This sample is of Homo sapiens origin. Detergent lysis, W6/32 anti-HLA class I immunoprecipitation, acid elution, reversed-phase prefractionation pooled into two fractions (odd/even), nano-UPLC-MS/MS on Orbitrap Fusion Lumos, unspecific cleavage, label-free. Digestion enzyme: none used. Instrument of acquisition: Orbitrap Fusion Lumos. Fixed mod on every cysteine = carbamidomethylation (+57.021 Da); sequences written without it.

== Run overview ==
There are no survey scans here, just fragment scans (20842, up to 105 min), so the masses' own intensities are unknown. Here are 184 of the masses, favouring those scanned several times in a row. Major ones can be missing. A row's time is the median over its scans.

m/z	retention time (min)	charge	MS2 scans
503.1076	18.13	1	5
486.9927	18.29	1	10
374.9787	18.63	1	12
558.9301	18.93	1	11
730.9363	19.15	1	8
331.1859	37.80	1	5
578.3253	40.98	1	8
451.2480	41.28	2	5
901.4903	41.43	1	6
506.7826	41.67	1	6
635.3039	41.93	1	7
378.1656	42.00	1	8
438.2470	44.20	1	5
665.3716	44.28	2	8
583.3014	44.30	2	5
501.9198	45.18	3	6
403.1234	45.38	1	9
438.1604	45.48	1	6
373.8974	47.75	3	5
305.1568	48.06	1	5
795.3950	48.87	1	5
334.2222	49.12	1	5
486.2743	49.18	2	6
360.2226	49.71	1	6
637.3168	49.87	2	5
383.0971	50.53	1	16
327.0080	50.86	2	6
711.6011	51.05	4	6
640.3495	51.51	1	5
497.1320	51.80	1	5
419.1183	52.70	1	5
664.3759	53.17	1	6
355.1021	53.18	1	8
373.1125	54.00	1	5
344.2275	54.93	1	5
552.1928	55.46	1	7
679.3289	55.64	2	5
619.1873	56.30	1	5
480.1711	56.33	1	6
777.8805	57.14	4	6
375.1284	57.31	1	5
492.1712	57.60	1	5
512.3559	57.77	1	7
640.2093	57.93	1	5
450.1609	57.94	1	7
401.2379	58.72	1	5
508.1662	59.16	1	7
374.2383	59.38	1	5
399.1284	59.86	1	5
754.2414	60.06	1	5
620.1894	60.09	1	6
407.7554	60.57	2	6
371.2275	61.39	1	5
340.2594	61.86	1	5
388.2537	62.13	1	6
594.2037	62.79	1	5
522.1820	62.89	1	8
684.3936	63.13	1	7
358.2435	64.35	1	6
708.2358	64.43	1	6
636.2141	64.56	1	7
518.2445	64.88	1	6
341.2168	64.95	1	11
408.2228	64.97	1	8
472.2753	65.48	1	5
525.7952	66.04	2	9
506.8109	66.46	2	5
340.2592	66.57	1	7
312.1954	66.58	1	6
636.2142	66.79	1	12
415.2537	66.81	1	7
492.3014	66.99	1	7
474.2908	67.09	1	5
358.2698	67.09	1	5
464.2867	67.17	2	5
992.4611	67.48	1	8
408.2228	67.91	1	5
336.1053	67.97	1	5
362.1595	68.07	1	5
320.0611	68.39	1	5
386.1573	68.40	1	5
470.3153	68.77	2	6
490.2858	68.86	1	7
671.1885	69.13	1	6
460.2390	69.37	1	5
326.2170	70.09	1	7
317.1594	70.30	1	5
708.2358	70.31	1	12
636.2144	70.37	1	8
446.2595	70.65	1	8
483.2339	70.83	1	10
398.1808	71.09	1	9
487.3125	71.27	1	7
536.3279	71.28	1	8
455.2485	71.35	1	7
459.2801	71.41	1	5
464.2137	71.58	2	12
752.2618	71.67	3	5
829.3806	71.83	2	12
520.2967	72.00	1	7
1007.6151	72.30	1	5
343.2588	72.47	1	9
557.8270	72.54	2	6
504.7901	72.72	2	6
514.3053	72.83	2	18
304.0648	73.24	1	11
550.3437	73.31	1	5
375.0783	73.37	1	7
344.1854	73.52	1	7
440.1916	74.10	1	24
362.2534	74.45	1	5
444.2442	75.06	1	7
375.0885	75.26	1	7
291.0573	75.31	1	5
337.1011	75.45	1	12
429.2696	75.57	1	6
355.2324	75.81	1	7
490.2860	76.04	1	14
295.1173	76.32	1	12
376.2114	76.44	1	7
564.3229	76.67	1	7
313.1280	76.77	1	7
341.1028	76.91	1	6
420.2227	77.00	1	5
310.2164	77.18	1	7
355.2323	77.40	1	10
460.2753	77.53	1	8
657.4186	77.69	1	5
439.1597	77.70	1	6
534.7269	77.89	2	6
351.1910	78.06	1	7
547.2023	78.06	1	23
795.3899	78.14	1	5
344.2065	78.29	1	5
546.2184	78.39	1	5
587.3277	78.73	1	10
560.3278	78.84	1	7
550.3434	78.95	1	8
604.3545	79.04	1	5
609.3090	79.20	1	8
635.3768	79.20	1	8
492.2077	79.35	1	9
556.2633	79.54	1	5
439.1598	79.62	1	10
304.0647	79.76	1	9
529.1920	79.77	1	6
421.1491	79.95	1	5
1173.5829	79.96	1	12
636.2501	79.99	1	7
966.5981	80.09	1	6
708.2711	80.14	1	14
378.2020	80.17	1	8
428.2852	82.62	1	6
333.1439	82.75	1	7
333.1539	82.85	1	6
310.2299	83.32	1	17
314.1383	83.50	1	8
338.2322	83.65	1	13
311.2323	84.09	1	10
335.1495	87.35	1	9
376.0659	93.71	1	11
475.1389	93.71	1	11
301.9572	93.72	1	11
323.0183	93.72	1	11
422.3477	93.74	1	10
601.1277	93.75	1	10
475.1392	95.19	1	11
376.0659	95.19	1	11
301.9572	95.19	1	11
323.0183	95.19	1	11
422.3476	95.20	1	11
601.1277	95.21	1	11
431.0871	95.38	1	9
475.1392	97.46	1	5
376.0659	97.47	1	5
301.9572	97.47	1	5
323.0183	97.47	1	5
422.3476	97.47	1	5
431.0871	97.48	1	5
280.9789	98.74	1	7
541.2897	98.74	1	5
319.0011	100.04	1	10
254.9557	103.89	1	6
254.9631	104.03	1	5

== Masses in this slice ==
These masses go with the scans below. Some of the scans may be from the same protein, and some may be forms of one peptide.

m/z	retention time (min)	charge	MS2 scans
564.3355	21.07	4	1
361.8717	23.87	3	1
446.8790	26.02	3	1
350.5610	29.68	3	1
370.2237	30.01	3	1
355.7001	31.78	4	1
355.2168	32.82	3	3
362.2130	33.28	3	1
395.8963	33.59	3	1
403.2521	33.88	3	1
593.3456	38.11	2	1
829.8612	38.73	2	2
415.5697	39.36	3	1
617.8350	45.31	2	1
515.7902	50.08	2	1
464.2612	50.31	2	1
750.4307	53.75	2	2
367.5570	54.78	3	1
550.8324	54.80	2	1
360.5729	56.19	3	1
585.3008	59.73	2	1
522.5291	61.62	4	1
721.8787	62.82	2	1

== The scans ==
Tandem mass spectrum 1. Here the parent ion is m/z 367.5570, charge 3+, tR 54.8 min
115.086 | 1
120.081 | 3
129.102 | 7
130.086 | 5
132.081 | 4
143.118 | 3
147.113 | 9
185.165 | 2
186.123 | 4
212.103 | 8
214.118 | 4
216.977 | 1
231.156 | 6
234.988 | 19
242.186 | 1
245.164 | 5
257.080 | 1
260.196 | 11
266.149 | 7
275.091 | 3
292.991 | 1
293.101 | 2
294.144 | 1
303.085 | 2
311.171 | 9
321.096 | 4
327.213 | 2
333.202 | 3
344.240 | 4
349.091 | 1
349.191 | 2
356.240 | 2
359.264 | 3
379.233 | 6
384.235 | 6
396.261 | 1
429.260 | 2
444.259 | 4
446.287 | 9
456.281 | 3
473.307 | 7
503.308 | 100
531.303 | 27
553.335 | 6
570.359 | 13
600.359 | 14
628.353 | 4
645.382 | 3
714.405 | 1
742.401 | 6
Proposed peptide: GLRGFPNVLK (99%)
Peaks accounted for:
115.086 | 1 [?]
120.081 | 3 [Imm-F]
129.102 | 7 [y_1-H2O]
130.086 | 5 [y_1-NH3]
132.081 | 4 [?]
143.118 | 3 [a_2]
147.113 | 9 [y_1]
185.165 | 2 [?]
186.123 | 4 [?]
212.103 | 8 [?]
214.118 | 4 [?]
216.977 | 1 [?]
231.156 | 6 [?]
234.988 | 19 [?]
242.186 | 1 [y_2-H2O]
245.164 | 5 [?]
257.080 | 1 [?]
260.196 | 11 [y_2]
266.149 | 7 [?]
275.091 | 3 [?]
292.991 | 1 [?]
293.101 | 2 [?]
294.144 | 1 [?]
303.085 | 2 [?]
311.171 | 9 [internal PNV]
321.096 | 4 [?]
327.213 | 2 [b_3]
333.202 | 3 [?]
344.240 | 4 [?]
349.091 | 1 [?]
349.191 | 2 [?]
356.240 | 2 [a_4]
359.264 | 3 [y_3]
379.233 | 6 [?]
384.235 | 6 [b_4]
396.261 | 1 [?]
429.260 | 2 [?]
444.259 | 4 [?]
446.287 | 9 [?]
456.281 | 3 [y_4-NH3]
473.307 | 7 [y_4]
503.308 | 100 [a_5]
531.303 | 27 [b_5]
553.335 | 6 [y_5-NH3]
570.359 | 13 [y_5]
600.359 | 14 [a_6]
628.353 | 4 [b_6]
645.382 | 3 [?]
714.405 | 1 [a_7]
742.401 | 6 [b_7]

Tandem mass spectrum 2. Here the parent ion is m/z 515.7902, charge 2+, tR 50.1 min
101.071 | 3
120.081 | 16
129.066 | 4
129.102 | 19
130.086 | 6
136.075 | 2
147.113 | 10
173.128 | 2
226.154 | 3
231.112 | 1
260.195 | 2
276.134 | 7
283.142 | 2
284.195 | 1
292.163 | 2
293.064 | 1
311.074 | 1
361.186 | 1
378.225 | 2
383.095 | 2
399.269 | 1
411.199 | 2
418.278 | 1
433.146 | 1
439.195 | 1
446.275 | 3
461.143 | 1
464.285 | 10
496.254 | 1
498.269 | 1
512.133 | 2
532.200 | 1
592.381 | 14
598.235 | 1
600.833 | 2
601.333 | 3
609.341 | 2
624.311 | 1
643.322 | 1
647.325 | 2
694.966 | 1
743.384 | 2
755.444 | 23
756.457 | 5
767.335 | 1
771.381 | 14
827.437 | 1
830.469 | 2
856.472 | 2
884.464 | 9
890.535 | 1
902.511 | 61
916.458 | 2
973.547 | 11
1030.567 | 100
Proposed peptide: GAFYKGFIK (99%)
Peaks accounted for:
101.071 | 3 [a_2]
120.081 | 16 [Imm-F]
129.066 | 4 [b_2]
129.102 | 19 [y_1-H2O]
130.086 | 6 [y_1-NH3]
136.075 | 2 [Imm-Y]
147.113 | 10 [y_1]
173.128 | 2 [?]
226.154 | 3 [?]
231.112 | 1 [?]
260.195 | 2 [y_2]
276.134 | 7 [b_3]
283.142 | 2 [?]
284.195 | 1 [?]
292.163 | 2 [internal YK]
293.064 | 1 [?]
311.074 | 1 [?]
361.186 | 1 [?]
378.225 | 2 [y_6++]
383.095 | 2 [?]
399.269 | 1 [?]
411.199 | 2 [a_4]
418.278 | 1 [?]
433.146 | 1 [?]
439.195 | 1 [b_4]
446.275 | 3 [y_4-H2O]
461.143 | 1 [?]
464.285 | 10 [y_4]
496.254 | 1 [internal FYKG]
498.269 | 1 [?]
512.133 | 2 [?]
532.200 | 1 [?]
592.381 | 14 [y_5]
598.235 | 1 [?]
600.833 | 2 [?]
601.333 | 3 [?]
609.341 | 2 [?]
624.311 | 1 [b_6]
643.322 | 1 [?]
647.325 | 2 [?]
694.966 | 1 [?]
743.384 | 2 [a_7]
755.444 | 23 [y_6]
756.457 | 5 [?]
767.335 | 1 [?]
771.381 | 14 [b_7]
827.437 | 1 [?]
830.469 | 2 [?]
856.472 | 2 [a_8]
884.464 | 9 [b_8]
890.535 | 1 [?]
902.511 | 61 [y_7]
916.458 | 2 [?]
973.547 | 11 [y_8]
1030.567 | 100 [parent]

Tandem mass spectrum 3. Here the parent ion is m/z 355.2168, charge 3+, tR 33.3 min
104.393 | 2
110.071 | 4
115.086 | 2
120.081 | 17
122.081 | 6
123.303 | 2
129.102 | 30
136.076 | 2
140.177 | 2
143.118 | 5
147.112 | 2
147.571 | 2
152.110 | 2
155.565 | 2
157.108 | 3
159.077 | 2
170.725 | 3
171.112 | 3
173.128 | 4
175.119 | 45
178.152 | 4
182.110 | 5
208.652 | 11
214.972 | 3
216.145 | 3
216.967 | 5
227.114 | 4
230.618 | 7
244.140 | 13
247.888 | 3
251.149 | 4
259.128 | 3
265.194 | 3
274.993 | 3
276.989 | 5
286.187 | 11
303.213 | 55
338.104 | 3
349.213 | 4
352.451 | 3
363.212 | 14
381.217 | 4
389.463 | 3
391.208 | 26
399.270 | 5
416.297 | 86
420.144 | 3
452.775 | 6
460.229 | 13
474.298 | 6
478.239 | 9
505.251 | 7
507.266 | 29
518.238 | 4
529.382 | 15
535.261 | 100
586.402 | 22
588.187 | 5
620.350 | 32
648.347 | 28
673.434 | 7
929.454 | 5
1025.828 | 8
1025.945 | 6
Proposed peptide: RSFSGLIKR (99%)
Peaks accounted for:
104.393 | 2 [?]
110.071 | 4 [?]
115.086 | 2 [?]
120.081 | 17 [Imm-F]
122.081 | 6 [?]
123.303 | 2 [?]
129.102 | 30 [?]
136.076 | 2 [?]
140.177 | 2 [?]
143.118 | 5 [internal GL-CO]
147.112 | 2 [?]
147.571 | 2 [?]
152.110 | 2 [y_2++]
155.565 | 2 [?]
157.108 | 3 [y_1-H2O]
159.077 | 2 [?]
170.725 | 3 [?]
171.112 | 3 [internal GL]
173.128 | 4 [?]
175.119 | 45 [y_1]
178.152 | 4 [?]
182.110 | 5 [?]
208.652 | 11 [y_3++]
214.972 | 3 [?]
216.145 | 3 [a_2]
216.967 | 5 [?]
227.114 | 4 [b_2-NH3]
230.618 | 7 [b_4-H2O++]
244.140 | 13 [b_2]
247.888 | 3 [?]
251.149 | 4 [?]
259.128 | 3 [b_5-H2O++]
265.194 | 3 [y_4++]
274.993 | 3 [?]
276.989 | 5 [?]
286.187 | 11 [y_2-NH3]
303.213 | 55 [y_2]
338.104 | 3 [?]
349.213 | 4 [parent-H2O+++]
352.451 | 3 [?]
363.212 | 14 [a_3]
381.217 | 4 [b_7++]
389.463 | 3 [?]
391.208 | 26 [b_3]
399.270 | 5 [y_3-NH3]
416.297 | 86 [y_3]
420.144 | 3 [?]
452.775 | 6 [?]
460.229 | 13 [b_4-H2O]
474.298 | 6 [?]
478.239 | 9 [b_4]
505.251 | 7 [?]
507.266 | 29 [a_5]
518.238 | 4 [b_5-NH3]
529.382 | 15 [y_4]
535.261 | 100 [b_5]
586.402 | 22 [y_5]
588.187 | 5 [?]
620.350 | 32 [a_6]
648.347 | 28 [b_6]
673.434 | 7 [y_6]
929.454 | 5 [?]
1025.828 | 8 [?]
1025.945 | 6 [?]

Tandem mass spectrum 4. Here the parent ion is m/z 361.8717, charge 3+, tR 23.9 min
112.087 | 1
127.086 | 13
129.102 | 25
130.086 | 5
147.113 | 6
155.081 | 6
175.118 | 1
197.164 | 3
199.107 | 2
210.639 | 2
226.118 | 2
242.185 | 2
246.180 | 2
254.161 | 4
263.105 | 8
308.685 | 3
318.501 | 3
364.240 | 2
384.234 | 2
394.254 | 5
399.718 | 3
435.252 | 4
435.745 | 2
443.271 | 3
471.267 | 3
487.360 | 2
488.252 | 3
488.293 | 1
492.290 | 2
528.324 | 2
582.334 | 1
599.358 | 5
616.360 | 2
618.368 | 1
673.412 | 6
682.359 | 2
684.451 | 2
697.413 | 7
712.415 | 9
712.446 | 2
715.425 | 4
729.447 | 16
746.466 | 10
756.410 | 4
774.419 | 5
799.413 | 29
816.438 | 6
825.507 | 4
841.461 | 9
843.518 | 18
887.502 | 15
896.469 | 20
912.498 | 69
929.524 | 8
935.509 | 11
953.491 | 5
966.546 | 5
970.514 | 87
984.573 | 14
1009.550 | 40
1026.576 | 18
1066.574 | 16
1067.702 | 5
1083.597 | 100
Proposed peptide: GPLEARERR (90%)
Peaks accounted for:
112.087 | 1 [Imm-R-NH3]
127.086 | 13 [a_2]
129.102 | 25 [?]
130.086 | 5 [?]
147.113 | 6 [?]
155.081 | 6 [b_2]
175.118 | 1 [y_1]
197.164 | 3 [?]
199.107 | 2 [?]
210.639 | 2 [?]
226.118 | 2 [?]
242.185 | 2 [?]
246.180 | 2 [?]
254.161 | 4 [?]
263.105 | 8 [?]
308.685 | 3 [y_4++]
318.501 | 3 [?]
364.240 | 2 [?]
384.234 | 2 [?]
394.254 | 5 [?]
399.718 | 3 [y_6-H2O++]
435.252 | 4 [?]
435.745 | 2 [?]
443.271 | 3 [?]
471.267 | 3 [?]
487.360 | 2 [?]
488.252 | 3 [?]
488.293 | 1 [?]
492.290 | 2 [?]
528.324 | 2 [?]
582.334 | 1 [?]
599.358 | 5 [?]
616.360 | 2 [y_4]
618.368 | 1 [?]
673.412 | 6 [?]
682.359 | 2 [?]
684.451 | 2 [?]
697.413 | 7 [?]
712.415 | 9 [?]
712.446 | 2 [?]
715.425 | 4 [?]
729.447 | 16 [?]
746.466 | 10 [?]
756.410 | 4 [?]
774.419 | 5 [?]
799.413 | 29 [y_6-NH3]
816.438 | 6 [y_6]
825.507 | 4 [?]
841.461 | 9 [?]
843.518 | 18 [?]
887.502 | 15 [?]
896.469 | 20 [?]
912.498 | 69 [y_7-NH3]
929.524 | 8 [y_7]
935.509 | 11 [?]
953.491 | 5 [?]
966.546 | 5 [?]
970.514 | 87 [?]
984.573 | 14 [?]
1009.550 | 40 [y_8-NH3]
1026.576 | 18 [y_8]
1066.574 | 16 [?]
1067.702 | 5 [?]
1083.597 | 100 [parent]

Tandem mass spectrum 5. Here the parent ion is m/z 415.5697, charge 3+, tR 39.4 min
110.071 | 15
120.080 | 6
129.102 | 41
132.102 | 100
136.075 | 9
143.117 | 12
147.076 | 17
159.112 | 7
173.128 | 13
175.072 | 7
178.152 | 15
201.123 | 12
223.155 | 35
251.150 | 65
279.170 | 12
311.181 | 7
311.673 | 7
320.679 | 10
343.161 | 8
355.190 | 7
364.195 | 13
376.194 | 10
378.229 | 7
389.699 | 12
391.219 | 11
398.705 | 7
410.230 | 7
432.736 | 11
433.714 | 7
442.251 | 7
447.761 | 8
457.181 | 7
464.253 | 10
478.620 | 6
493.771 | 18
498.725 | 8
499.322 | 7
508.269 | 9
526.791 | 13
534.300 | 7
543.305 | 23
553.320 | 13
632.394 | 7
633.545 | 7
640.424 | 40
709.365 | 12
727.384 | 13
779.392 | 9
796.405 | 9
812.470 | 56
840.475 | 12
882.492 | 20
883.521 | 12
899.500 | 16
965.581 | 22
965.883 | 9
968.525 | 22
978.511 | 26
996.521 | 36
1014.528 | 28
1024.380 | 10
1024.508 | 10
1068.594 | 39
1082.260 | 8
Proposed peptide: GPRGGKSSISSVL (99%)
Peaks accounted for:
110.071 | 15 [?]
120.080 | 6 [?]
129.102 | 41 [?]
132.102 | 100 [y_1]
136.075 | 9 [?]
143.117 | 12 [?]
147.076 | 17 [?]
159.112 | 7 [?]
173.128 | 13 [?]
175.072 | 7 [?]
178.152 | 15 [?]
201.123 | 12 [?]
223.155 | 35 [?]
251.150 | 65 [?]
279.170 | 12 [?]
311.181 | 7 [b_3]
311.673 | 7 [b_7-H2O++]
320.679 | 10 [b_7++]
343.161 | 8 [?]
355.190 | 7 [b_8-H2O++]
364.195 | 13 [b_8++]
376.194 | 10 [?]
378.229 | 7 [?]
389.699 | 12 [?]
391.219 | 11 [?]
398.705 | 7 [?]
410.230 | 7 [?]
432.736 | 11 [?]
433.714 | 7 [?]
442.251 | 7 [?]
447.761 | 8 [?]
457.181 | 7 [?]
464.253 | 10 [b_10++]
478.620 | 6 [?]
493.771 | 18 [?]
498.725 | 8 [?]
499.322 | 7 [?]
508.269 | 9 [?]
526.791 | 13 [?]
534.300 | 7 [?]
543.305 | 23 [?]
553.320 | 13 [b_6]
632.394 | 7 [?]
633.545 | 7 [?]
640.424 | 40 [?]
709.365 | 12 [?]
727.384 | 13 [b_8]
779.392 | 9 [?]
796.405 | 9 [?]
812.470 | 56 [a_9]
840.475 | 12 [b_9]
882.492 | 20 [?]
883.521 | 12 [?]
899.500 | 16 [?]
965.581 | 22 [?]
965.883 | 9 [?]
968.525 | 22 [?]
978.511 | 26 [?]
996.521 | 36 [b_11-H2O]
1014.528 | 28 [b_11]
1024.380 | 10 [?]
1024.508 | 10 [?]
1068.594 | 39 [?]
1082.260 | 8 [?]

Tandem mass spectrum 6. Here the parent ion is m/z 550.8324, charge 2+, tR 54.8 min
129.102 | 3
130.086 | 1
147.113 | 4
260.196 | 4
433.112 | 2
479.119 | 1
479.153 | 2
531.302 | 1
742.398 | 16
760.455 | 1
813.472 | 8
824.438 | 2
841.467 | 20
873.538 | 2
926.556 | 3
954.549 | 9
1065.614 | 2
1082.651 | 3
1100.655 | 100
The same neutral mass as scan 1, at another charge and at about the same time. The peaks in common include that scan's b_5, b_7, y_1 and y_2.
Proposed peptide: GLRGFPNVLK (90%)
Peaks accounted for:
129.102 | 3 [y_1-H2O]
130.086 | 1 [y_1-NH3]
147.113 | 4 [y_1]
260.196 | 4 [y_2]
433.112 | 2 [?]
479.119 | 1 [?]
479.153 | 2 [?]
531.302 | 1 [b_5]
742.398 | 16 [b_7]
760.455 | 1 [?]
813.472 | 8 [a_8]
824.438 | 2 [b_8-NH3]
841.467 | 20 [b_8]
873.538 | 2 [?]
926.556 | 3 [a_9]
954.549 | 9 [b_9]
1065.614 | 2 [?]
1082.651 | 3 [?]
1100.655 | 100 [parent]

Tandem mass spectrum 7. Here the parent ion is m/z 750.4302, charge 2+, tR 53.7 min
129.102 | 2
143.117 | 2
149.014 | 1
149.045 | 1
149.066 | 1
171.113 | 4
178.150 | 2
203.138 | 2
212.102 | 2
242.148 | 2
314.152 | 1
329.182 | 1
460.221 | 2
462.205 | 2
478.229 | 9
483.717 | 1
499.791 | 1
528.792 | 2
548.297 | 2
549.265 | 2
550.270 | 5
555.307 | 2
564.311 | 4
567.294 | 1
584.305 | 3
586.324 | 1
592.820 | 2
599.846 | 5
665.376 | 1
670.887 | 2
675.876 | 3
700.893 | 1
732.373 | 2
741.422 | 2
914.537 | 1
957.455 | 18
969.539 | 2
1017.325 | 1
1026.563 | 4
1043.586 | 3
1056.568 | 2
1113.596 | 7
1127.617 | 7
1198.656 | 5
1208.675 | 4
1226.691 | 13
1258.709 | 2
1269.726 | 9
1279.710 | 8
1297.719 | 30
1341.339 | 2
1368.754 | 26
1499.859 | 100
Proposed peptide: not identified

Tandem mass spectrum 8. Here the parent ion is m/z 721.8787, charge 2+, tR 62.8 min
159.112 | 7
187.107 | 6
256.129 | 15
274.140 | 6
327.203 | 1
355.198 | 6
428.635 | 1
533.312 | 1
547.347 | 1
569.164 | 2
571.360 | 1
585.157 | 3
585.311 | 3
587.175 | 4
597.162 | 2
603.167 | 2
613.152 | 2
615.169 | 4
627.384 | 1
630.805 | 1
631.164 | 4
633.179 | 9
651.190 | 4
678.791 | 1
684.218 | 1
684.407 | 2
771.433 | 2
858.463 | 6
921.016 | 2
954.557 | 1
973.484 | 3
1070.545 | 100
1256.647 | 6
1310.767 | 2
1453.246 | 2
Proposed peptide: SVSVPDSSGPERIL (99%)
Peaks accounted for:
159.112 | 7 [a_2]
187.107 | 6 [b_2]
256.129 | 15 [b_3-H2O]
274.140 | 6 [b_3]
327.203 | 1 [?]
355.198 | 6 [b_4-H2O]
428.635 | 1 [?]
533.312 | 1 [?]
547.347 | 1 [?]
569.164 | 2 [?]
571.360 | 1 [?]
585.157 | 3 [?]
585.311 | 3 [y_11++]
587.175 | 4 [?]
597.162 | 2 [?]
603.167 | 2 [?]
613.152 | 2 [?]
615.169 | 4 [?]
627.384 | 1 [y_5]
630.805 | 1 [?]
631.164 | 4 [?]
633.179 | 9 [?]
651.190 | 4 [?]
678.791 | 1 [?]
684.218 | 1 [?]
684.407 | 2 [y_6]
771.433 | 2 [y_7]
858.463 | 6 [y_8]
921.016 | 2 [?]
954.557 | 1 [?]
973.484 | 3 [y_9]
1070.545 | 100 [y_10]
1256.647 | 6 [y_12]
1310.767 | 2 [?]
1453.246 | 2 [?]

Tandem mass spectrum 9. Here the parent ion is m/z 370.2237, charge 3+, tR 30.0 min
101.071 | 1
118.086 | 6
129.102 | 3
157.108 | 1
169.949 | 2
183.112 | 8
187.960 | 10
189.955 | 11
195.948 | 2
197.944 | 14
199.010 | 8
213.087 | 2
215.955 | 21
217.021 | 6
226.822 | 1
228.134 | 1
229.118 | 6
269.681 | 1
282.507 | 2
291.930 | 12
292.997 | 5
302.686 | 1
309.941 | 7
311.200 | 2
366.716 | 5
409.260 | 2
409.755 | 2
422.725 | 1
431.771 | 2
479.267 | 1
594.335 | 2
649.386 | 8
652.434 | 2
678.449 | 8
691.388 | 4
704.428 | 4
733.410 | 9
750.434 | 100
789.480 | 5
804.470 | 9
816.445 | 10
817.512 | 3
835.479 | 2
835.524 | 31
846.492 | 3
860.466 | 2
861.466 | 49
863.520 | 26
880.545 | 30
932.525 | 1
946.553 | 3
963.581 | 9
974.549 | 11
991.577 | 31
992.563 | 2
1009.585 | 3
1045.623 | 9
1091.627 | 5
Proposed peptide: RPRKPDLQV (98%)
Peaks accounted for:
101.071 | 1 [Imm-Q]
118.086 | 6 [y_1]
129.102 | 3 [?]
157.108 | 1 [?]
169.949 | 2 [?]
183.112 | 8 [?]
187.960 | 10 [?]
189.955 | 11 [?]
195.948 | 2 [?]
197.944 | 14 [?]
199.010 | 8 [?]
213.087 | 2 [?]
215.955 | 21 [?]
217.021 | 6 [?]
226.822 | 1 [?]
228.134 | 1 [y_2-H2O]
229.118 | 6 [y_2-NH3]
269.681 | 1 [b_4++]
282.507 | 2 [?]
291.930 | 12 [?]
292.997 | 5 [?]
302.686 | 1 [?]
309.941 | 7 [?]
311.200 | 2 [?]
366.716 | 5 [b_6-H2O++]
409.260 | 2 [?]
409.755 | 2 [?]
422.725 | 1 [?]
431.771 | 2 [?]
479.267 | 1 [?]
594.335 | 2 [internal PRKPD]
649.386 | 8 [?]
652.434 | 2 [?]
678.449 | 8 [?]
691.388 | 4 [?]
704.428 | 4 [?]
733.410 | 9 [b_6-NH3]
750.434 | 100 [b_6]
789.480 | 5 [?]
804.470 | 9 [?]
816.445 | 10 [?]
817.512 | 3 [?]
835.479 | 2 [?]
835.524 | 31 [a_7]
846.492 | 3 [b_7-NH3]
860.466 | 2 [?]
861.466 | 49 [?]
863.520 | 26 [b_7]
880.545 | 30 [?]
932.525 | 1 [?]
946.553 | 3 [?]
963.581 | 9 [a_8]
974.549 | 11 [b_8-NH3]
991.577 | 31 [b_8]
992.563 | 2 [?]
1009.585 | 3 [?]
1045.623 | 9 [?]
1091.627 | 5 [?]

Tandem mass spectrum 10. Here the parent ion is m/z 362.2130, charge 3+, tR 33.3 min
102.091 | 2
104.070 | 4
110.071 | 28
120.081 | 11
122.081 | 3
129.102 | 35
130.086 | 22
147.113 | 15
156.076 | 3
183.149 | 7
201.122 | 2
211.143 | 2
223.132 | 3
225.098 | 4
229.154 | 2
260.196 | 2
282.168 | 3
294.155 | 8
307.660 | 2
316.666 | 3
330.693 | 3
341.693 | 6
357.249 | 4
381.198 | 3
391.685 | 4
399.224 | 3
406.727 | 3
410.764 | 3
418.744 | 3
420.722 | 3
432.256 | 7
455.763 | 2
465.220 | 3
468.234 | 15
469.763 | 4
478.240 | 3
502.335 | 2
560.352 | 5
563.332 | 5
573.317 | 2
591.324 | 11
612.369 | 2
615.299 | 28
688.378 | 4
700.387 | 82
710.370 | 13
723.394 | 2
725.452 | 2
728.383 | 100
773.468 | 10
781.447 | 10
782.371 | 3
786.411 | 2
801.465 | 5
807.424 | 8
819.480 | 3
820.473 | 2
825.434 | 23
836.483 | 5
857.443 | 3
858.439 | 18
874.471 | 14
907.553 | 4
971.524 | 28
Proposed peptide: HSSRFIPLK (99%)
Peaks accounted for:
102.091 | 2 [?]
104.070 | 4 [?]
110.071 | 28 [Imm-H]
120.081 | 11 [Imm-F]
122.081 | 3 [?]
129.102 | 35 [y_1-H2O]
130.086 | 22 [y_1-NH3]
147.113 | 15 [y_1]
156.076 | 3 [?]
183.149 | 7 [internal IP-CO]
201.122 | 2 [?]
211.143 | 2 [internal IP]
223.132 | 3 [?]
225.098 | 4 [b_2]
229.154 | 2 [?]
260.196 | 2 [y_2]
282.168 | 3 [?]
294.155 | 8 [?]
307.660 | 2 [?]
316.666 | 3 [?]
330.693 | 3 [?]
341.693 | 6 [?]
357.249 | 4 [y_3]
381.198 | 3 [?]
391.685 | 4 [?]
399.224 | 3 [?]
406.727 | 3 [?]
410.764 | 3 [?]
418.744 | 3 [?]
420.722 | 3 [?]
432.256 | 7 [?]
455.763 | 2 [?]
465.220 | 3 [?]
468.234 | 15 [b_4]
469.763 | 4 [b_8++]
478.240 | 3 [internal SSRF]
502.335 | 2 [?]
560.352 | 5 [?]
563.332 | 5 [?]
573.317 | 2 [?]
591.324 | 11 [?]
612.369 | 2 [?]
615.299 | 28 [b_5]
688.378 | 4 [?]
700.387 | 82 [a_6]
710.370 | 13 [b_6-H2O]
723.394 | 2 [?]
725.452 | 2 [?]
728.383 | 100 [b_6]
773.468 | 10 [?]
781.447 | 10 [?]
782.371 | 3 [?]
786.411 | 2 [?]
801.465 | 5 [?]
807.424 | 8 [b_7-H2O]
819.480 | 3 [?]
820.473 | 2 [?]
825.434 | 23 [b_7]
836.483 | 5 [?]
857.443 | 3 [?]
858.439 | 18 [?]
874.471 | 14 [?]
907.553 | 4 [?]
971.524 | 28 [?]

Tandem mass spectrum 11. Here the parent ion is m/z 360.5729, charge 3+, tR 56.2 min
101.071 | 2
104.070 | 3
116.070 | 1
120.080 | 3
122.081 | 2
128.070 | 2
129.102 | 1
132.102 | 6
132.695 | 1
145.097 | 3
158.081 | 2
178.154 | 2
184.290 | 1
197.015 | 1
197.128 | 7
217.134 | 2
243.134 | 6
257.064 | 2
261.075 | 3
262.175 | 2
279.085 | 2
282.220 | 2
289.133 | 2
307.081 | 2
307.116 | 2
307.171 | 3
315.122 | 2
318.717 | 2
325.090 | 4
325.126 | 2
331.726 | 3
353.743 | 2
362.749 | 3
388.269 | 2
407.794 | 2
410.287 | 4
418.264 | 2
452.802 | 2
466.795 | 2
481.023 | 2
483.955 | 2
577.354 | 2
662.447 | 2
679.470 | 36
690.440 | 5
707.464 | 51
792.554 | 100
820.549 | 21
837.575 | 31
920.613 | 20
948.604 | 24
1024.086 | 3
Proposed peptide: LPRRLAIQL (90%)
Peaks accounted for:
101.071 | 2 [Imm-Q]
104.070 | 3 [?]
116.070 | 1 [?]
120.080 | 3 [?]
122.081 | 2 [?]
128.070 | 2 [?]
129.102 | 1 [?]
132.102 | 6 [y_1]
132.695 | 1 [?]
145.097 | 3 [?]
158.081 | 2 [?]
178.154 | 2 [?]
184.290 | 1 [?]
197.015 | 1 [?]
197.128 | 7 [?]
217.134 | 2 [?]
243.134 | 6 [y_2-NH3]
257.064 | 2 [?]
261.075 | 3 [?]
262.175 | 2 [b_4++]
279.085 | 2 [?]
282.220 | 2 [?]
289.133 | 2 [?]
307.081 | 2 [?]
307.116 | 2 [?]
307.171 | 3 [?]
315.122 | 2 [?]
318.717 | 2 [b_5++]
325.090 | 4 [?]
325.126 | 2 [?]
331.726 | 3 [?]
353.743 | 2 [?]
362.749 | 3 [?]
388.269 | 2 [?]
407.794 | 2 [?]
410.287 | 4 [?]
418.264 | 2 [?]
452.802 | 2 [?]
466.795 | 2 [?]
481.023 | 2 [?]
483.955 | 2 [?]
577.354 | 2 [?]
662.447 | 2 [?]
679.470 | 36 [a_6]
690.440 | 5 [b_6-NH3]
707.464 | 51 [b_6]
792.554 | 100 [a_7]
820.549 | 21 [b_7]
837.575 | 31 [?]
920.613 | 20 [a_8]
948.604 | 24 [b_8]
1024.086 | 3 [?]

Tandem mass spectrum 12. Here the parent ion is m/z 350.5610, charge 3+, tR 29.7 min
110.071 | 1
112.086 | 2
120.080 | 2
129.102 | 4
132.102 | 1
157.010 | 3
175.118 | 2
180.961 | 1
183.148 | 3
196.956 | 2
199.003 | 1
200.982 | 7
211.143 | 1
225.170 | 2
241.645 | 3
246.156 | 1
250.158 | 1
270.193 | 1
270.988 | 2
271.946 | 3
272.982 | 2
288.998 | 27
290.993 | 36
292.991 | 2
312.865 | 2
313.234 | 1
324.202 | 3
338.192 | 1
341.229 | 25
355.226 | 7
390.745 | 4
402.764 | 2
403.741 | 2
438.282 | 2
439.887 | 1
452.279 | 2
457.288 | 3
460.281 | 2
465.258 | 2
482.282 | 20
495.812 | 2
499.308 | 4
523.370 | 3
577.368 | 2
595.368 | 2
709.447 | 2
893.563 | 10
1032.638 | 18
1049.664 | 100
Proposed peptide: RLAPIPRAR (99%)
Peaks accounted for:
110.071 | 1 [?]
112.086 | 2 [Imm-R-NH3]
120.080 | 2 [?]
129.102 | 4 [?]
132.102 | 1 [?]
157.010 | 3 [?]
175.118 | 2 [y_1]
180.961 | 1 [?]
183.148 | 3 [?]
196.956 | 2 [?]
199.003 | 1 [?]
200.982 | 7 [?]
211.143 | 1 [?]
225.170 | 2 [?]
241.645 | 3 [y_4-NH3++]
246.156 | 1 [y_2]
250.158 | 1 [y_4++]
270.193 | 1 [b_2]
270.988 | 2 [?]
271.946 | 3 [?]
272.982 | 2 [?]
288.998 | 27 [?]
290.993 | 36 [?]
292.991 | 2 [?]
312.865 | 2 [?]
313.234 | 1 [a_3]
324.202 | 3 [b_3-NH3]
338.192 | 1 [?]
341.229 | 25 [b_3]
355.226 | 7 [y_6++]
390.745 | 4 [y_7++]
402.764 | 2 [b_7++]
403.741 | 2 [?]
438.282 | 2 [b_4]
439.887 | 1 [?]
452.279 | 2 [?]
457.288 | 3 [?]
460.281 | 2 [?]
465.258 | 2 [?]
482.282 | 20 [y_4-NH3]
495.812 | 2 [?]
499.308 | 4 [y_4]
523.370 | 3 [?]
577.368 | 2 [?]
595.368 | 2 [y_5-NH3]
709.447 | 2 [y_6]
893.563 | 10 [y_8]
1032.638 | 18 [?]
1049.664 | 100 [parent]

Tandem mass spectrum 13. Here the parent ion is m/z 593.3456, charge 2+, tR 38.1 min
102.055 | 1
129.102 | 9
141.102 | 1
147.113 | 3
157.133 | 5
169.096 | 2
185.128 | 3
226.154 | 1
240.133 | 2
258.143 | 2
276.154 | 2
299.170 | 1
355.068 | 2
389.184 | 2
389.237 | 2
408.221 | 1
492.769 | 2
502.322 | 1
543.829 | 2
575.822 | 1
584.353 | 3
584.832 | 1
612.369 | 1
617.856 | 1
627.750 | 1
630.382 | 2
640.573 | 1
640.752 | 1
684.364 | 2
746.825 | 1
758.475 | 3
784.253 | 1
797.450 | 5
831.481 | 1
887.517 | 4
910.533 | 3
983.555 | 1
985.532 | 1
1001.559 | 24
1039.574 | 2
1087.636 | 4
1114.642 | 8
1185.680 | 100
Proposed peptide: ALNEKQILEK (99%)
Peaks accounted for:
102.055 | 1 [Imm-E]
129.102 | 9 [y_1-H2O]
141.102 | 1 [?]
147.113 | 3 [y_1]
157.133 | 5 [a_2]
169.096 | 2 [?]
185.128 | 3 [b_2]
226.154 | 1 [?]
240.133 | 2 [?]
258.143 | 2 [y_2-H2O]
276.154 | 2 [y_2]
299.170 | 1 [b_3]
355.068 | 2 [?]
389.184 | 2 [?]
389.237 | 2 [y_3]
408.221 | 1 [?]
492.769 | 2 [y_8-NH3++]
502.322 | 1 [y_4]
543.829 | 2 [?]
575.822 | 1 [?]
584.353 | 3 [?]
584.832 | 1 [parent-NH3++]
612.369 | 1 [y_5-H2O]
617.856 | 1 [?]
627.750 | 1 [?]
630.382 | 2 [y_5]
640.573 | 1 [?]
640.752 | 1 [?]
684.364 | 2 [b_6]
746.825 | 1 [?]
758.475 | 3 [y_6]
784.253 | 1 [?]
797.450 | 5 [b_7]
831.481 | 1 [?]
887.517 | 4 [y_7]
910.533 | 3 [b_8]
983.555 | 1 [y_8-H2O]
985.532 | 1 [?]
1001.559 | 24 [y_8]
1039.574 | 2 [b_9]
1087.636 | 4 [?]
1114.642 | 8 [y_9]
1185.680 | 100 [parent]

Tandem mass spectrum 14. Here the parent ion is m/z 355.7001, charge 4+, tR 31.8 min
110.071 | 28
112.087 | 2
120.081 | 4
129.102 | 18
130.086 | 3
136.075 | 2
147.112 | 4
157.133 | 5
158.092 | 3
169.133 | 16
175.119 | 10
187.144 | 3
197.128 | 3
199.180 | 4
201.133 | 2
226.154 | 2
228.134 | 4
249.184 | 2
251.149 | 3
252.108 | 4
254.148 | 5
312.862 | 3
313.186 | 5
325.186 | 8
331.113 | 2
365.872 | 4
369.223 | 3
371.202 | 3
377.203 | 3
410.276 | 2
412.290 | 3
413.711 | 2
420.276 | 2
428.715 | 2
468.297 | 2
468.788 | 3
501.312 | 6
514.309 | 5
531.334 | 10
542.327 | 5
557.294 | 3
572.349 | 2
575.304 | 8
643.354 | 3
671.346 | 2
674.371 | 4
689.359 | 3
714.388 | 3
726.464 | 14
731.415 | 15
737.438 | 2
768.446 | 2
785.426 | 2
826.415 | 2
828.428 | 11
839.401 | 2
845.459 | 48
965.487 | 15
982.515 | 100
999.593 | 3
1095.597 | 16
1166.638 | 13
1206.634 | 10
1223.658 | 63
Proposed peptide: PVGAIHNAESLRR (99%)
Peaks accounted for:
110.071 | 28 [Imm-H]
112.087 | 2 [Imm-R-NH3]
120.081 | 4 [?]
129.102 | 18 [?]
130.086 | 3 [?]
136.075 | 2 [?]
147.112 | 4 [?]
157.133 | 5 [?]
158.092 | 3 [y_1-NH3]
169.133 | 16 [a_2]
175.119 | 10 [y_1]
187.144 | 3 [?]
197.128 | 3 [b_2]
199.180 | 4 [?]
201.133 | 2 [?]
226.154 | 2 [a_3]
228.134 | 4 [internal VGA]
249.184 | 2 [?]
251.149 | 3 [internal IH]
252.108 | 4 [internal HN]
254.148 | 5 [b_3]
312.862 | 3 [?]
313.186 | 5 [?]
325.186 | 8 [b_4]
331.113 | 2 [?]
365.872 | 4 [y_9+++]
369.223 | 3 [?]
371.202 | 3 [?]
377.203 | 3 [?]
410.276 | 2 [?]
412.290 | 3 [?]
413.711 | 2 [?]
420.276 | 2 [?]
428.715 | 2 [?]
468.297 | 2 [?]
468.788 | 3 [?]
501.312 | 6 [?]
514.309 | 5 [y_4-NH3]
531.334 | 10 [y_4]
542.327 | 5 [?]
557.294 | 3 [?]
572.349 | 2 [?]
575.304 | 8 [y_10-NH3++]
643.354 | 3 [y_5-NH3]
671.346 | 2 [?]
674.371 | 4 [?]
689.359 | 3 [?]
714.388 | 3 [y_6-NH3]
726.464 | 14 [?]
731.415 | 15 [y_6]
737.438 | 2 [?]
768.446 | 2 [?]
785.426 | 2 [?]
826.415 | 2 [?]
828.428 | 11 [y_7-NH3]
839.401 | 2 [?]
845.459 | 48 [y_7]
965.487 | 15 [y_8-NH3]
982.515 | 100 [y_8]
999.593 | 3 [?]
1095.597 | 16 [y_9]
1166.638 | 13 [y_10]
1206.634 | 10 [y_11-NH3]
1223.658 | 63 [y_11]

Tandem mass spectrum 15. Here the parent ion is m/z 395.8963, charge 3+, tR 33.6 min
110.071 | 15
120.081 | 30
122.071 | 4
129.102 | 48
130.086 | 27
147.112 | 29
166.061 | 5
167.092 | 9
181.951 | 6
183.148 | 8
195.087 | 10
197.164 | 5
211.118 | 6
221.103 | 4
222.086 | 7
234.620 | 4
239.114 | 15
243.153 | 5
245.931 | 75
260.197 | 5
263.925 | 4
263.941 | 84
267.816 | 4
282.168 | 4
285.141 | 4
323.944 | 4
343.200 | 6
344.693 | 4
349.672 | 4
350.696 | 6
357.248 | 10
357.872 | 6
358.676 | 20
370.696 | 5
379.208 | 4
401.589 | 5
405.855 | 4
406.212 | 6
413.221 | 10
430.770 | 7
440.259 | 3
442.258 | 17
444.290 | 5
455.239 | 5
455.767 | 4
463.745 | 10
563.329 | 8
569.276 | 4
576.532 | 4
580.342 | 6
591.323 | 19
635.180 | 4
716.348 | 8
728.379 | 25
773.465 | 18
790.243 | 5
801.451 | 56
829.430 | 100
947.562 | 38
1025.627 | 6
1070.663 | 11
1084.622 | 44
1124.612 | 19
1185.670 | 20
Relative to scan 10, the neutral mass is about 101.05 Da heavier. Shared peaks include scan 10's y_1, y_2 and y_3. Moved by the same mass: that scan's b_4 to 569.276 (b_5 here), b_5 to 716.348 (b_6 here), b_6 to 829.430 (b_7 here).
Proposed peptide: THSSRFIPLK (99%)
Peaks accounted for:
110.071 | 15 [Imm-H]
120.081 | 30 [Imm-F]
122.071 | 4 [?]
129.102 | 48 [y_1-H2O]
130.086 | 27 [y_1-NH3]
147.112 | 29 [y_1]
166.061 | 5 [?]
167.092 | 9 [?]
181.951 | 6 [?]
183.148 | 8 [?]
195.087 | 10 [?]
197.164 | 5 [?]
211.118 | 6 [a_2]
221.103 | 4 [b_2-H2O]
222.086 | 7 [?]
234.620 | 4 [?]
239.114 | 15 [b_2]
243.153 | 5 [?]
245.931 | 75 [?]
260.197 | 5 [y_2]
263.925 | 4 [?]
263.941 | 84 [?]
267.816 | 4 [?]
282.168 | 4 [?]
285.141 | 4 [b_5++]
323.944 | 4 [?]
343.200 | 6 [?]
344.693 | 4 [?]
349.672 | 4 [b_6-H2O++]
350.696 | 6 [?]
357.248 | 10 [y_3]
357.872 | 6 [?]
358.676 | 20 [b_6++]
370.696 | 5 [?]
379.208 | 4 [?]
401.589 | 5 [?]
405.855 | 4 [?]
406.212 | 6 [b_7-H2O++]
413.221 | 10 [?]
430.770 | 7 [y_7++]
440.259 | 3 [?]
442.258 | 17 [?]
444.290 | 5 [?]
455.239 | 5 [?]
455.767 | 4 [?]
463.745 | 10 [b_8++]
563.329 | 8 [?]
569.276 | 4 [b_5]
576.532 | 4 [?]
580.342 | 6 [?]
591.323 | 19 [?]
635.180 | 4 [?]
716.348 | 8 [b_6]
728.379 | 25 [?]
773.465 | 18 [?]
790.243 | 5 [?]
801.451 | 56 [?]
829.430 | 100 [b_7]
947.562 | 38 [y_8]
1025.627 | 6 [?]
1070.663 | 11 [?]
1084.622 | 44 [y_9]
1124.612 | 19 [?]
1185.670 | 20 [parent]

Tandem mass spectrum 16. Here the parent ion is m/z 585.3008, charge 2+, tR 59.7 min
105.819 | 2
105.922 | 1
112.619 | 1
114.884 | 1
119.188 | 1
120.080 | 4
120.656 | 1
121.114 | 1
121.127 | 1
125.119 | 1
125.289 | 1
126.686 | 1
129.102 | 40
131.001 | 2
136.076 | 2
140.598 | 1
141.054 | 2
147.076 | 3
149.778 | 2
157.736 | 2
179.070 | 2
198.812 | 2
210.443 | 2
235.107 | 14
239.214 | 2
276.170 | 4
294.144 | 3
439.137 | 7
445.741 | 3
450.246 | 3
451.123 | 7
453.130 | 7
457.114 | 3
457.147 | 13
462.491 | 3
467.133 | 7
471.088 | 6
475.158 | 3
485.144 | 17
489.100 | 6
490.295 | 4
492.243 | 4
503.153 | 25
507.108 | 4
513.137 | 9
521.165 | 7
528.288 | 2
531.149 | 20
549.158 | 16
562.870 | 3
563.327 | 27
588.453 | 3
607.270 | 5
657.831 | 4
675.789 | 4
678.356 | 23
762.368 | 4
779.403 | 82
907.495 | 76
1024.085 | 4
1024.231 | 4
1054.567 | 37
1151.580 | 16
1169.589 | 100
Proposed peptide: DFKTDLRFQ (99%)
Peaks accounted for:
105.819 | 2 [?]
105.922 | 1 [?]
112.619 | 1 [?]
114.884 | 1 [?]
119.188 | 1 [?]
120.080 | 4 [Imm-F]
120.656 | 1 [?]
121.114 | 1 [?]
121.127 | 1 [?]
125.119 | 1 [?]
125.289 | 1 [?]
126.686 | 1 [?]
129.102 | 40 [?]
131.001 | 2 [?]
136.076 | 2 [?]
140.598 | 1 [?]
141.054 | 2 [?]
147.076 | 3 [y_1]
149.778 | 2 [?]
157.736 | 2 [?]
179.070 | 2 [?]
198.812 | 2 [?]
210.443 | 2 [?]
235.107 | 14 [a_2]
239.214 | 2 [?]
276.170 | 4 [internal FK]
294.144 | 3 [y_2]
439.137 | 7 [?]
445.741 | 3 [y_7-NH3++]
450.246 | 3 [y_3]
451.123 | 7 [?]
453.130 | 7 [?]
457.114 | 3 [?]
457.147 | 13 [?]
462.491 | 3 [?]
467.133 | 7 [?]
471.088 | 6 [?]
475.158 | 3 [?]
485.144 | 17 [?]
489.100 | 6 [?]
490.295 | 4 [?]
492.243 | 4 [b_4]
503.153 | 25 [?]
507.108 | 4 [?]
513.137 | 9 [?]
521.165 | 7 [?]
528.288 | 2 [?]
531.149 | 20 [?]
549.158 | 16 [?]
562.870 | 3 [?]
563.327 | 27 [y_4]
588.453 | 3 [?]
607.270 | 5 [b_5]
657.831 | 4 [?]
675.789 | 4 [?]
678.356 | 23 [y_5]
762.368 | 4 [y_6-NH3]
779.403 | 82 [y_6]
907.495 | 76 [y_7]
1024.085 | 4 [?]
1024.231 | 4 [?]
1054.567 | 37 [y_8]
1151.580 | 16 [?]
1169.589 | 100 [parent]

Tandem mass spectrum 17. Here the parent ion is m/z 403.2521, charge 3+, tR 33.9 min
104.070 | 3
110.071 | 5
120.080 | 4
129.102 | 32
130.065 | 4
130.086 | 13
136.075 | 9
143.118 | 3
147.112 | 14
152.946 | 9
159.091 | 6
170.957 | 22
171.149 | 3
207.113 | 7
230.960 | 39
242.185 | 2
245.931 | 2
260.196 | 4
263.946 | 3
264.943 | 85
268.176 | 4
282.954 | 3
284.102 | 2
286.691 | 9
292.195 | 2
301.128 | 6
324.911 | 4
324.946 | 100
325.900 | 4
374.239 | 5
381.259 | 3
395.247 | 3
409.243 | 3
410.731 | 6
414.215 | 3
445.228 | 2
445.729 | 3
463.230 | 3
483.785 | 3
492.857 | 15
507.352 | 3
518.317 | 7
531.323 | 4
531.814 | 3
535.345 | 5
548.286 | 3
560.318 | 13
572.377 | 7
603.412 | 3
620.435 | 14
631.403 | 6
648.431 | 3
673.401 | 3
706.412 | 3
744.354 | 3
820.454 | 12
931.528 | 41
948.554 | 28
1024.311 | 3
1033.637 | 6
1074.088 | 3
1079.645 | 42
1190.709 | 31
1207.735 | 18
Proposed peptide: KLRHIWNLK (99%)
Peaks accounted for:
104.070 | 3 [?]
110.071 | 5 [Imm-H]
120.080 | 4 [?]
129.102 | 32 [y_1-H2O]
130.065 | 4 [?]
130.086 | 13 [y_1-NH3]
136.075 | 9 [?]
143.118 | 3 [?]
147.112 | 14 [y_1]
152.946 | 9 [?]
159.091 | 6 [Imm-W]
170.957 | 22 [?]
171.149 | 3 [?]
207.113 | 7 [?]
230.960 | 39 [?]
242.185 | 2 [b_2]
245.931 | 2 [?]
260.196 | 4 [y_2]
263.946 | 3 [?]
264.943 | 85 [?]
268.176 | 4 [b_4++]
282.954 | 3 [?]
284.102 | 2 [?]
286.691 | 9 [?]
292.195 | 2 [?]
301.128 | 6 [?]
324.911 | 4 [?]
324.946 | 100 [?]
325.900 | 4 [?]
374.239 | 5 [y_3]
381.259 | 3 [b_3-NH3]
395.247 | 3 [?]
409.243 | 3 [b_6-NH3++]
410.731 | 6 [?]
414.215 | 3 [internal IWN]
445.228 | 2 [?]
445.729 | 3 [?]
463.230 | 3 [?]
483.785 | 3 [y_7++]
492.857 | 15 [?]
507.352 | 3 [a_4]
518.317 | 7 [b_4-NH3]
531.323 | 4 [b_8++]
531.814 | 3 [y_8-NH3++]
535.345 | 5 [b_4]
548.286 | 3 [?]
560.318 | 13 [y_4]
572.377 | 7 [?]
603.412 | 3 [?]
620.435 | 14 [a_5]
631.403 | 6 [b_5-NH3]
648.431 | 3 [b_5]
673.401 | 3 [y_5]
706.412 | 3 [?]
744.354 | 3 [?]
820.454 | 12 [?]
931.528 | 41 [b_7-NH3]
948.554 | 28 [b_7]
1024.311 | 3 [?]
1033.637 | 6 [?]
1074.088 | 3 [?]
1079.645 | 42 [y_8]
1190.709 | 31 [?]
1207.735 | 18 [parent]

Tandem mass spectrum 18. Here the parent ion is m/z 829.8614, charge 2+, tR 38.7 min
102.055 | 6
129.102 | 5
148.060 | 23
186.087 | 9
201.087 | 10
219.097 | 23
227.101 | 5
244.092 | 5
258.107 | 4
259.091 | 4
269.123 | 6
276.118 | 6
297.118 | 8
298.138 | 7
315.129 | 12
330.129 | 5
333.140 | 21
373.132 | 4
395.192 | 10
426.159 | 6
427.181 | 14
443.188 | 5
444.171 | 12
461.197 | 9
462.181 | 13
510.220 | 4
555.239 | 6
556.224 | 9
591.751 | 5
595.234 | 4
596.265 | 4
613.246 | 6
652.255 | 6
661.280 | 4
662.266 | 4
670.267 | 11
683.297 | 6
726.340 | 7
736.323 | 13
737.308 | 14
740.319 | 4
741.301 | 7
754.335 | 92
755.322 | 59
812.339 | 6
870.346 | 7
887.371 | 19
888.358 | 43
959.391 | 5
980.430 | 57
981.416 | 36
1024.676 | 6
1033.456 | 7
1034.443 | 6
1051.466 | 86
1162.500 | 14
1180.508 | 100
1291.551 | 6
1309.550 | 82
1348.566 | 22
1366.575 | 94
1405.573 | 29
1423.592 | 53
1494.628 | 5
Proposed peptide: unidentified

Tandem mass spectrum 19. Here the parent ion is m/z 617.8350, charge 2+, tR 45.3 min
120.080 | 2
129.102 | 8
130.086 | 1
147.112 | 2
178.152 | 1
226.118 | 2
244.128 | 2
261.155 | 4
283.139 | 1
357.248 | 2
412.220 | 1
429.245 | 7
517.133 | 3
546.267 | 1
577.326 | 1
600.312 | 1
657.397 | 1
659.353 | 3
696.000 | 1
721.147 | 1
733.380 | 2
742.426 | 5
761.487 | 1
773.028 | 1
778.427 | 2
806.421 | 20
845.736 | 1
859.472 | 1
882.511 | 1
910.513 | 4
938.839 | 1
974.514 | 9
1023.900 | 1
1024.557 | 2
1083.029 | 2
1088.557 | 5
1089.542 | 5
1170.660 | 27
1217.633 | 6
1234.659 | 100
Proposed peptide: RLM[Oxidation]ELFPANK (99%)
Peaks accounted for:
120.080 | 2 [Imm-F]
129.102 | 8 [y_1-H2O]
130.086 | 1 [y_1-NH3]
147.112 | 2 [y_1]
178.152 | 1 [?]
226.118 | 2 [?]
244.128 | 2 [y_2-NH3]
261.155 | 4 [y_2]
283.139 | 1 [internal PAN]
357.248 | 2 [?]
412.220 | 1 [y_4-NH3]
429.245 | 7 [y_4]
517.133 | 3 [?]
546.267 | 1 [b_4]
577.326 | 1 [?]
600.312 | 1 [?]
657.397 | 1 [?]
659.353 | 3 [b_5]
696.000 | 1 [?]
721.147 | 1 [?]
733.380 | 2 [?]
742.426 | 5 [b_6-CH4SO]
761.487 | 1 [?]
773.028 | 1 [?]
778.427 | 2 [a_6]
806.421 | 20 [b_6]
845.736 | 1 [?]
859.472 | 1 [?]
882.511 | 1 [?]
910.513 | 4 [b_8-CH4SO]
938.839 | 1 [?]
974.514 | 9 [b_8]
1023.900 | 1 [?]
1024.557 | 2 [b_9-CH4SO]
1083.029 | 2 [?]
1088.557 | 5 [b_9]
1089.542 | 5 [?]
1170.660 | 27 [?]
1217.633 | 6 [?]
1234.659 | 100 [parent]

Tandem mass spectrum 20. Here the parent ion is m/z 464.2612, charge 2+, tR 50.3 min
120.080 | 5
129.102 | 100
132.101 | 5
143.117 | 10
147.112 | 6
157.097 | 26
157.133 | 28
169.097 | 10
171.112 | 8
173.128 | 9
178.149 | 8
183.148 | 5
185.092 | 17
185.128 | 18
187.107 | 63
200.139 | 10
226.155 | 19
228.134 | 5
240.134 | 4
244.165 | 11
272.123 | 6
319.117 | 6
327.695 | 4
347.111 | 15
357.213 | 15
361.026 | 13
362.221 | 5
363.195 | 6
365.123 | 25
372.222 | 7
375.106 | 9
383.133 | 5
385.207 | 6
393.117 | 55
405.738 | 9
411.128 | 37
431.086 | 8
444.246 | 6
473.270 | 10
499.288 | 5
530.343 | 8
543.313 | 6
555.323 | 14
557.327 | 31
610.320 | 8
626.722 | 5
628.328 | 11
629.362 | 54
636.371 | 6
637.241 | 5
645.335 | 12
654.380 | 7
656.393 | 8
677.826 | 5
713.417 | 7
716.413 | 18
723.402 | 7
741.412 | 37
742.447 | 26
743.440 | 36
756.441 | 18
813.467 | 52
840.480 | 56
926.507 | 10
Proposed peptide: SPSIKDLPA (98%)
Peaks accounted for:
120.080 | 5 [?]
129.102 | 100 [?]
132.101 | 5 [?]
143.117 | 10 [?]
147.112 | 6 [?]
157.097 | 26 [a_2]
157.133 | 28 [?]
169.097 | 10 [y_2-H2O]
171.112 | 8 [?]
173.128 | 9 [?]
178.149 | 8 [?]
183.148 | 5 [?]
185.092 | 17 [b_2]
185.128 | 18 [?]
187.107 | 63 [y_2]
200.139 | 10 [?]
226.155 | 19 [?]
228.134 | 5 [?]
240.134 | 4 [?]
244.165 | 11 [?]
272.123 | 6 [b_3]
319.117 | 6 [?]
327.695 | 4 [?]
347.111 | 15 [?]
357.213 | 15 [a_4]
361.026 | 13 [?]
362.221 | 5 [?]
363.195 | 6 [?]
365.123 | 25 [?]
372.222 | 7 [y_7++]
375.106 | 9 [?]
383.133 | 5 [?]
385.207 | 6 [b_4]
393.117 | 55 [?]
405.738 | 9 [?]
411.128 | 37 [?]
431.086 | 8 [?]
444.246 | 6 [internal SIKD]
473.270 | 10 [?]
499.288 | 5 [?]
530.343 | 8 [?]
543.313 | 6 [y_5]
555.323 | 14 [?]
557.327 | 31 [?]
610.320 | 8 [b_6-H2O]
626.722 | 5 [?]
628.328 | 11 [b_6]
629.362 | 54 [?]
636.371 | 6 [?]
637.241 | 5 [?]
645.335 | 12 [?]
654.380 | 7 [internal PSIKDL]
656.393 | 8 [y_6]
677.826 | 5 [?]
713.417 | 7 [a_7]
716.413 | 18 [?]
723.402 | 7 [b_7-H2O]
741.412 | 37 [b_7]
742.447 | 26 [?]
743.440 | 36 [?]
756.441 | 18 [?]
813.467 | 52 [?]
840.480 | 56 [y_8]
926.507 | 10 [?]

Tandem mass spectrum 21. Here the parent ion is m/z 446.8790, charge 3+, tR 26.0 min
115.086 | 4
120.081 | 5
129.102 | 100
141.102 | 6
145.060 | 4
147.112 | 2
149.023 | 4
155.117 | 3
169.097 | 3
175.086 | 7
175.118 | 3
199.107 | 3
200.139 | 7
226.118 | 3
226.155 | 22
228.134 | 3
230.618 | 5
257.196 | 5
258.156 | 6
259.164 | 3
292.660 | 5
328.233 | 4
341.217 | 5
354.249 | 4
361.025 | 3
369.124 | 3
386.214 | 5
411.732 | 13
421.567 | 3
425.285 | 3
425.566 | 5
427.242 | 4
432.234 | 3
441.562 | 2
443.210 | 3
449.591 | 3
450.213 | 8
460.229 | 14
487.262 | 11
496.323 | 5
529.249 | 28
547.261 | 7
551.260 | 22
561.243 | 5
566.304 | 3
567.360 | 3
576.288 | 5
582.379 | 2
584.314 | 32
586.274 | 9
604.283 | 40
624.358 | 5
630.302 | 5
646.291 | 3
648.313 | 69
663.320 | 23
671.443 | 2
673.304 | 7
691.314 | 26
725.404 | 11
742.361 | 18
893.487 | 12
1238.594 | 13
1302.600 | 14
Proposed peptide: no reliable match

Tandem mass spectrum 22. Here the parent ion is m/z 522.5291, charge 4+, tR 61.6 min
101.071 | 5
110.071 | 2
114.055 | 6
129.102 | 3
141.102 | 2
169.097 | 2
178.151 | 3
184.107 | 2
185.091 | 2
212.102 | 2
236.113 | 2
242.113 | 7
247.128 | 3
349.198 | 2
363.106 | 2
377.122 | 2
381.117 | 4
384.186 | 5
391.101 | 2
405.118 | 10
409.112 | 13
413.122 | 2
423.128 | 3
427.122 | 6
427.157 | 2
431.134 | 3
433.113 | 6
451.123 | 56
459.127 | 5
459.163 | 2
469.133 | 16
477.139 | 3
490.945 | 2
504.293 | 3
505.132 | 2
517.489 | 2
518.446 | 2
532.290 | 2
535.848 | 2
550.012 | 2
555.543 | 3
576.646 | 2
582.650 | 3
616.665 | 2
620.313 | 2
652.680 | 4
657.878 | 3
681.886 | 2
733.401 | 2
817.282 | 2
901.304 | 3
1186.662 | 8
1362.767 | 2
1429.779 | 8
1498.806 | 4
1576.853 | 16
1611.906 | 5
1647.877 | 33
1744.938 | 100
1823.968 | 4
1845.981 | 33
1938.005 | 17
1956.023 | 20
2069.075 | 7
Proposed peptide: [Acetyl]-AQTPAFDKPKVELHVHLD (99%)
Peaks accounted for:
101.071 | 5 [Imm-Q]
110.071 | 2 [Imm-H]
114.055 | 6 [b_1]
129.102 | 3 [?]
141.102 | 2 [internal PA-CO]
169.097 | 2 [internal PA]
178.151 | 3 [?]
184.107 | 2 [?]
185.091 | 2 [?]
212.102 | 2 [?]
236.113 | 2 [?]
242.113 | 7 [b_2]
247.128 | 3 [y_2]
349.198 | 2 [?]
363.106 | 2 [?]
377.122 | 2 [?]
381.117 | 4 [?]
384.186 | 5 [y_3]
391.101 | 2 [?]
405.118 | 10 [?]
409.112 | 13 [?]
413.122 | 2 [?]
423.128 | 3 [?]
427.122 | 6 [?]
427.157 | 2 [?]
431.134 | 3 [?]
433.113 | 6 [?]
451.123 | 56 [?]
459.127 | 5 [?]
459.163 | 2 [?]
469.133 | 16 [?]
477.139 | 3 [?]
490.945 | 2 [?]
504.293 | 3 [?]
505.132 | 2 [?]
517.489 | 2 [?]
518.446 | 2 [?]
532.290 | 2 [?]
535.848 | 2 [?]
550.012 | 2 [?]
555.543 | 3 [?]
576.646 | 2 [?]
582.650 | 3 [?]
616.665 | 2 [?]
620.313 | 2 [y_5]
652.680 | 4 [?]
657.878 | 3 [y_11++]
681.886 | 2 [?]
733.401 | 2 [y_6]
817.282 | 2 [?]
901.304 | 3 [?]
1186.662 | 8 [y_10]
1362.767 | 2 [?]
1429.779 | 8 [y_12]
1498.806 | 4 [?]
1576.853 | 16 [y_13]
1611.906 | 5 [?]
1647.877 | 33 [y_14]
1744.938 | 100 [y_15]
1823.968 | 4 [?]
1845.981 | 33 [y_16]
1938.005 | 17 [?]
1956.023 | 20 [y_17-H2O]
2069.075 | 7 [?]

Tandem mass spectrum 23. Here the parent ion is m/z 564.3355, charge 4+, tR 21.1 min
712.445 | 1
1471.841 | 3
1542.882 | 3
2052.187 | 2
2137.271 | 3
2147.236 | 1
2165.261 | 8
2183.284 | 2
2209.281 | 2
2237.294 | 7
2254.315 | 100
Proposed peptide: ARTKQTARKSTGGKAPRKQLA (90%)
Peaks accounted for:
712.445 | 1 [y_6]
1471.841 | 3 [b_14]
1542.882 | 3 [b_15]
2052.187 | 2 [b_19]
2137.271 | 3 [a_20]
2147.236 | 1 [?]
2165.261 | 8 [b_20]
2183.284 | 2 [y_20]
2209.281 | 2 [?]
2237.294 | 7 [?]
2254.315 | 100 [parent]

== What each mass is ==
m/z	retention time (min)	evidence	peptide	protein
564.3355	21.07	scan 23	ARTKQTARKSTGGKAPRKQLA	H3C1 (or a close relative)
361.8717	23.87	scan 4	GPLEARERR	PPP1R18
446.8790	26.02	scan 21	unlabelled	-
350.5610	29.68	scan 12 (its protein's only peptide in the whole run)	RLAPIPRAR	ADCY7 (rests on one peptide)
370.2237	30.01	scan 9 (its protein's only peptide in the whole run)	RPRKPDLQV	C2orf68 (rests on one peptide)
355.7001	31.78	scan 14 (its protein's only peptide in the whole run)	PVGAIHNAESLRR	BCS1L (rests on one peptide)
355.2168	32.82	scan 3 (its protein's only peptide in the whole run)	RSFSGLIKR	ARHGAP19 (rests on one peptide)
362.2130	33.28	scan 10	HSSRFIPLK	RPS15
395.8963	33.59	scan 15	THSSRFIPLK	RPS15
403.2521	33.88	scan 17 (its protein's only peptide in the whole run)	KLRHIWNLK	TAFAZZIN (rests on one peptide)
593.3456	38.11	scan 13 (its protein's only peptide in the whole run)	ALNEKQILEK	GRK5 (or a close relative) (rests on one peptide)
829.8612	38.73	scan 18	unlabelled	-
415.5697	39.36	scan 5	GPRGGKSSISSVL	FXR1
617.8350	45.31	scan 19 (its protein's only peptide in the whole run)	RLM[Oxidation]ELFPANK	BZW1 (rests on one peptide)
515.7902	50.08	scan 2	GAFYKGFIK	FXR1
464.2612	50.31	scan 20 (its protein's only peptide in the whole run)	SPSIKDLPA	HCFC1 (rests on one peptide)
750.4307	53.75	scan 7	unlabelled	-
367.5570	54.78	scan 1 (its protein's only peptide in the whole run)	GLRGFPNVLK	MPV17L2 (rests on one peptide)
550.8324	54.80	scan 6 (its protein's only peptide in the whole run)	GLRGFPNVLK	MPV17L2 (rests on one peptide)
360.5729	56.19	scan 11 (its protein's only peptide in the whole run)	LPRRLAIQL	PYCR2 (rests on one peptide)
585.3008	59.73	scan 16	DFKTDLRFQ	H3C1 (or a close relative)
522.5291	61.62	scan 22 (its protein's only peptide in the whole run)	[Acetyl]-AQTPAFDKPKVELHVHLD	ADA (rests on one peptide)
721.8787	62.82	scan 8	SVSVPDSSGPERIL	HNRNPK

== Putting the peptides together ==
- Scans 2 and 5: 2 peptides of RNA-binding protein FXR1 (FXR1, P51114). These scans cover residues 13-21 and 457-469 of its 621 residues.
- Scans 10 and 15: 2 peptides of Small ribosomal subunit protein uS19 (RPS15, P62841). These scans cover residues 136-145 of its 145 residues.
- Scans 16 and 23: 2 peptides of Histone H3.1 (H3C1, P68431). These scans cover residues 2-22 and 78-86 of its 136 residues. Each could also come from a close relative.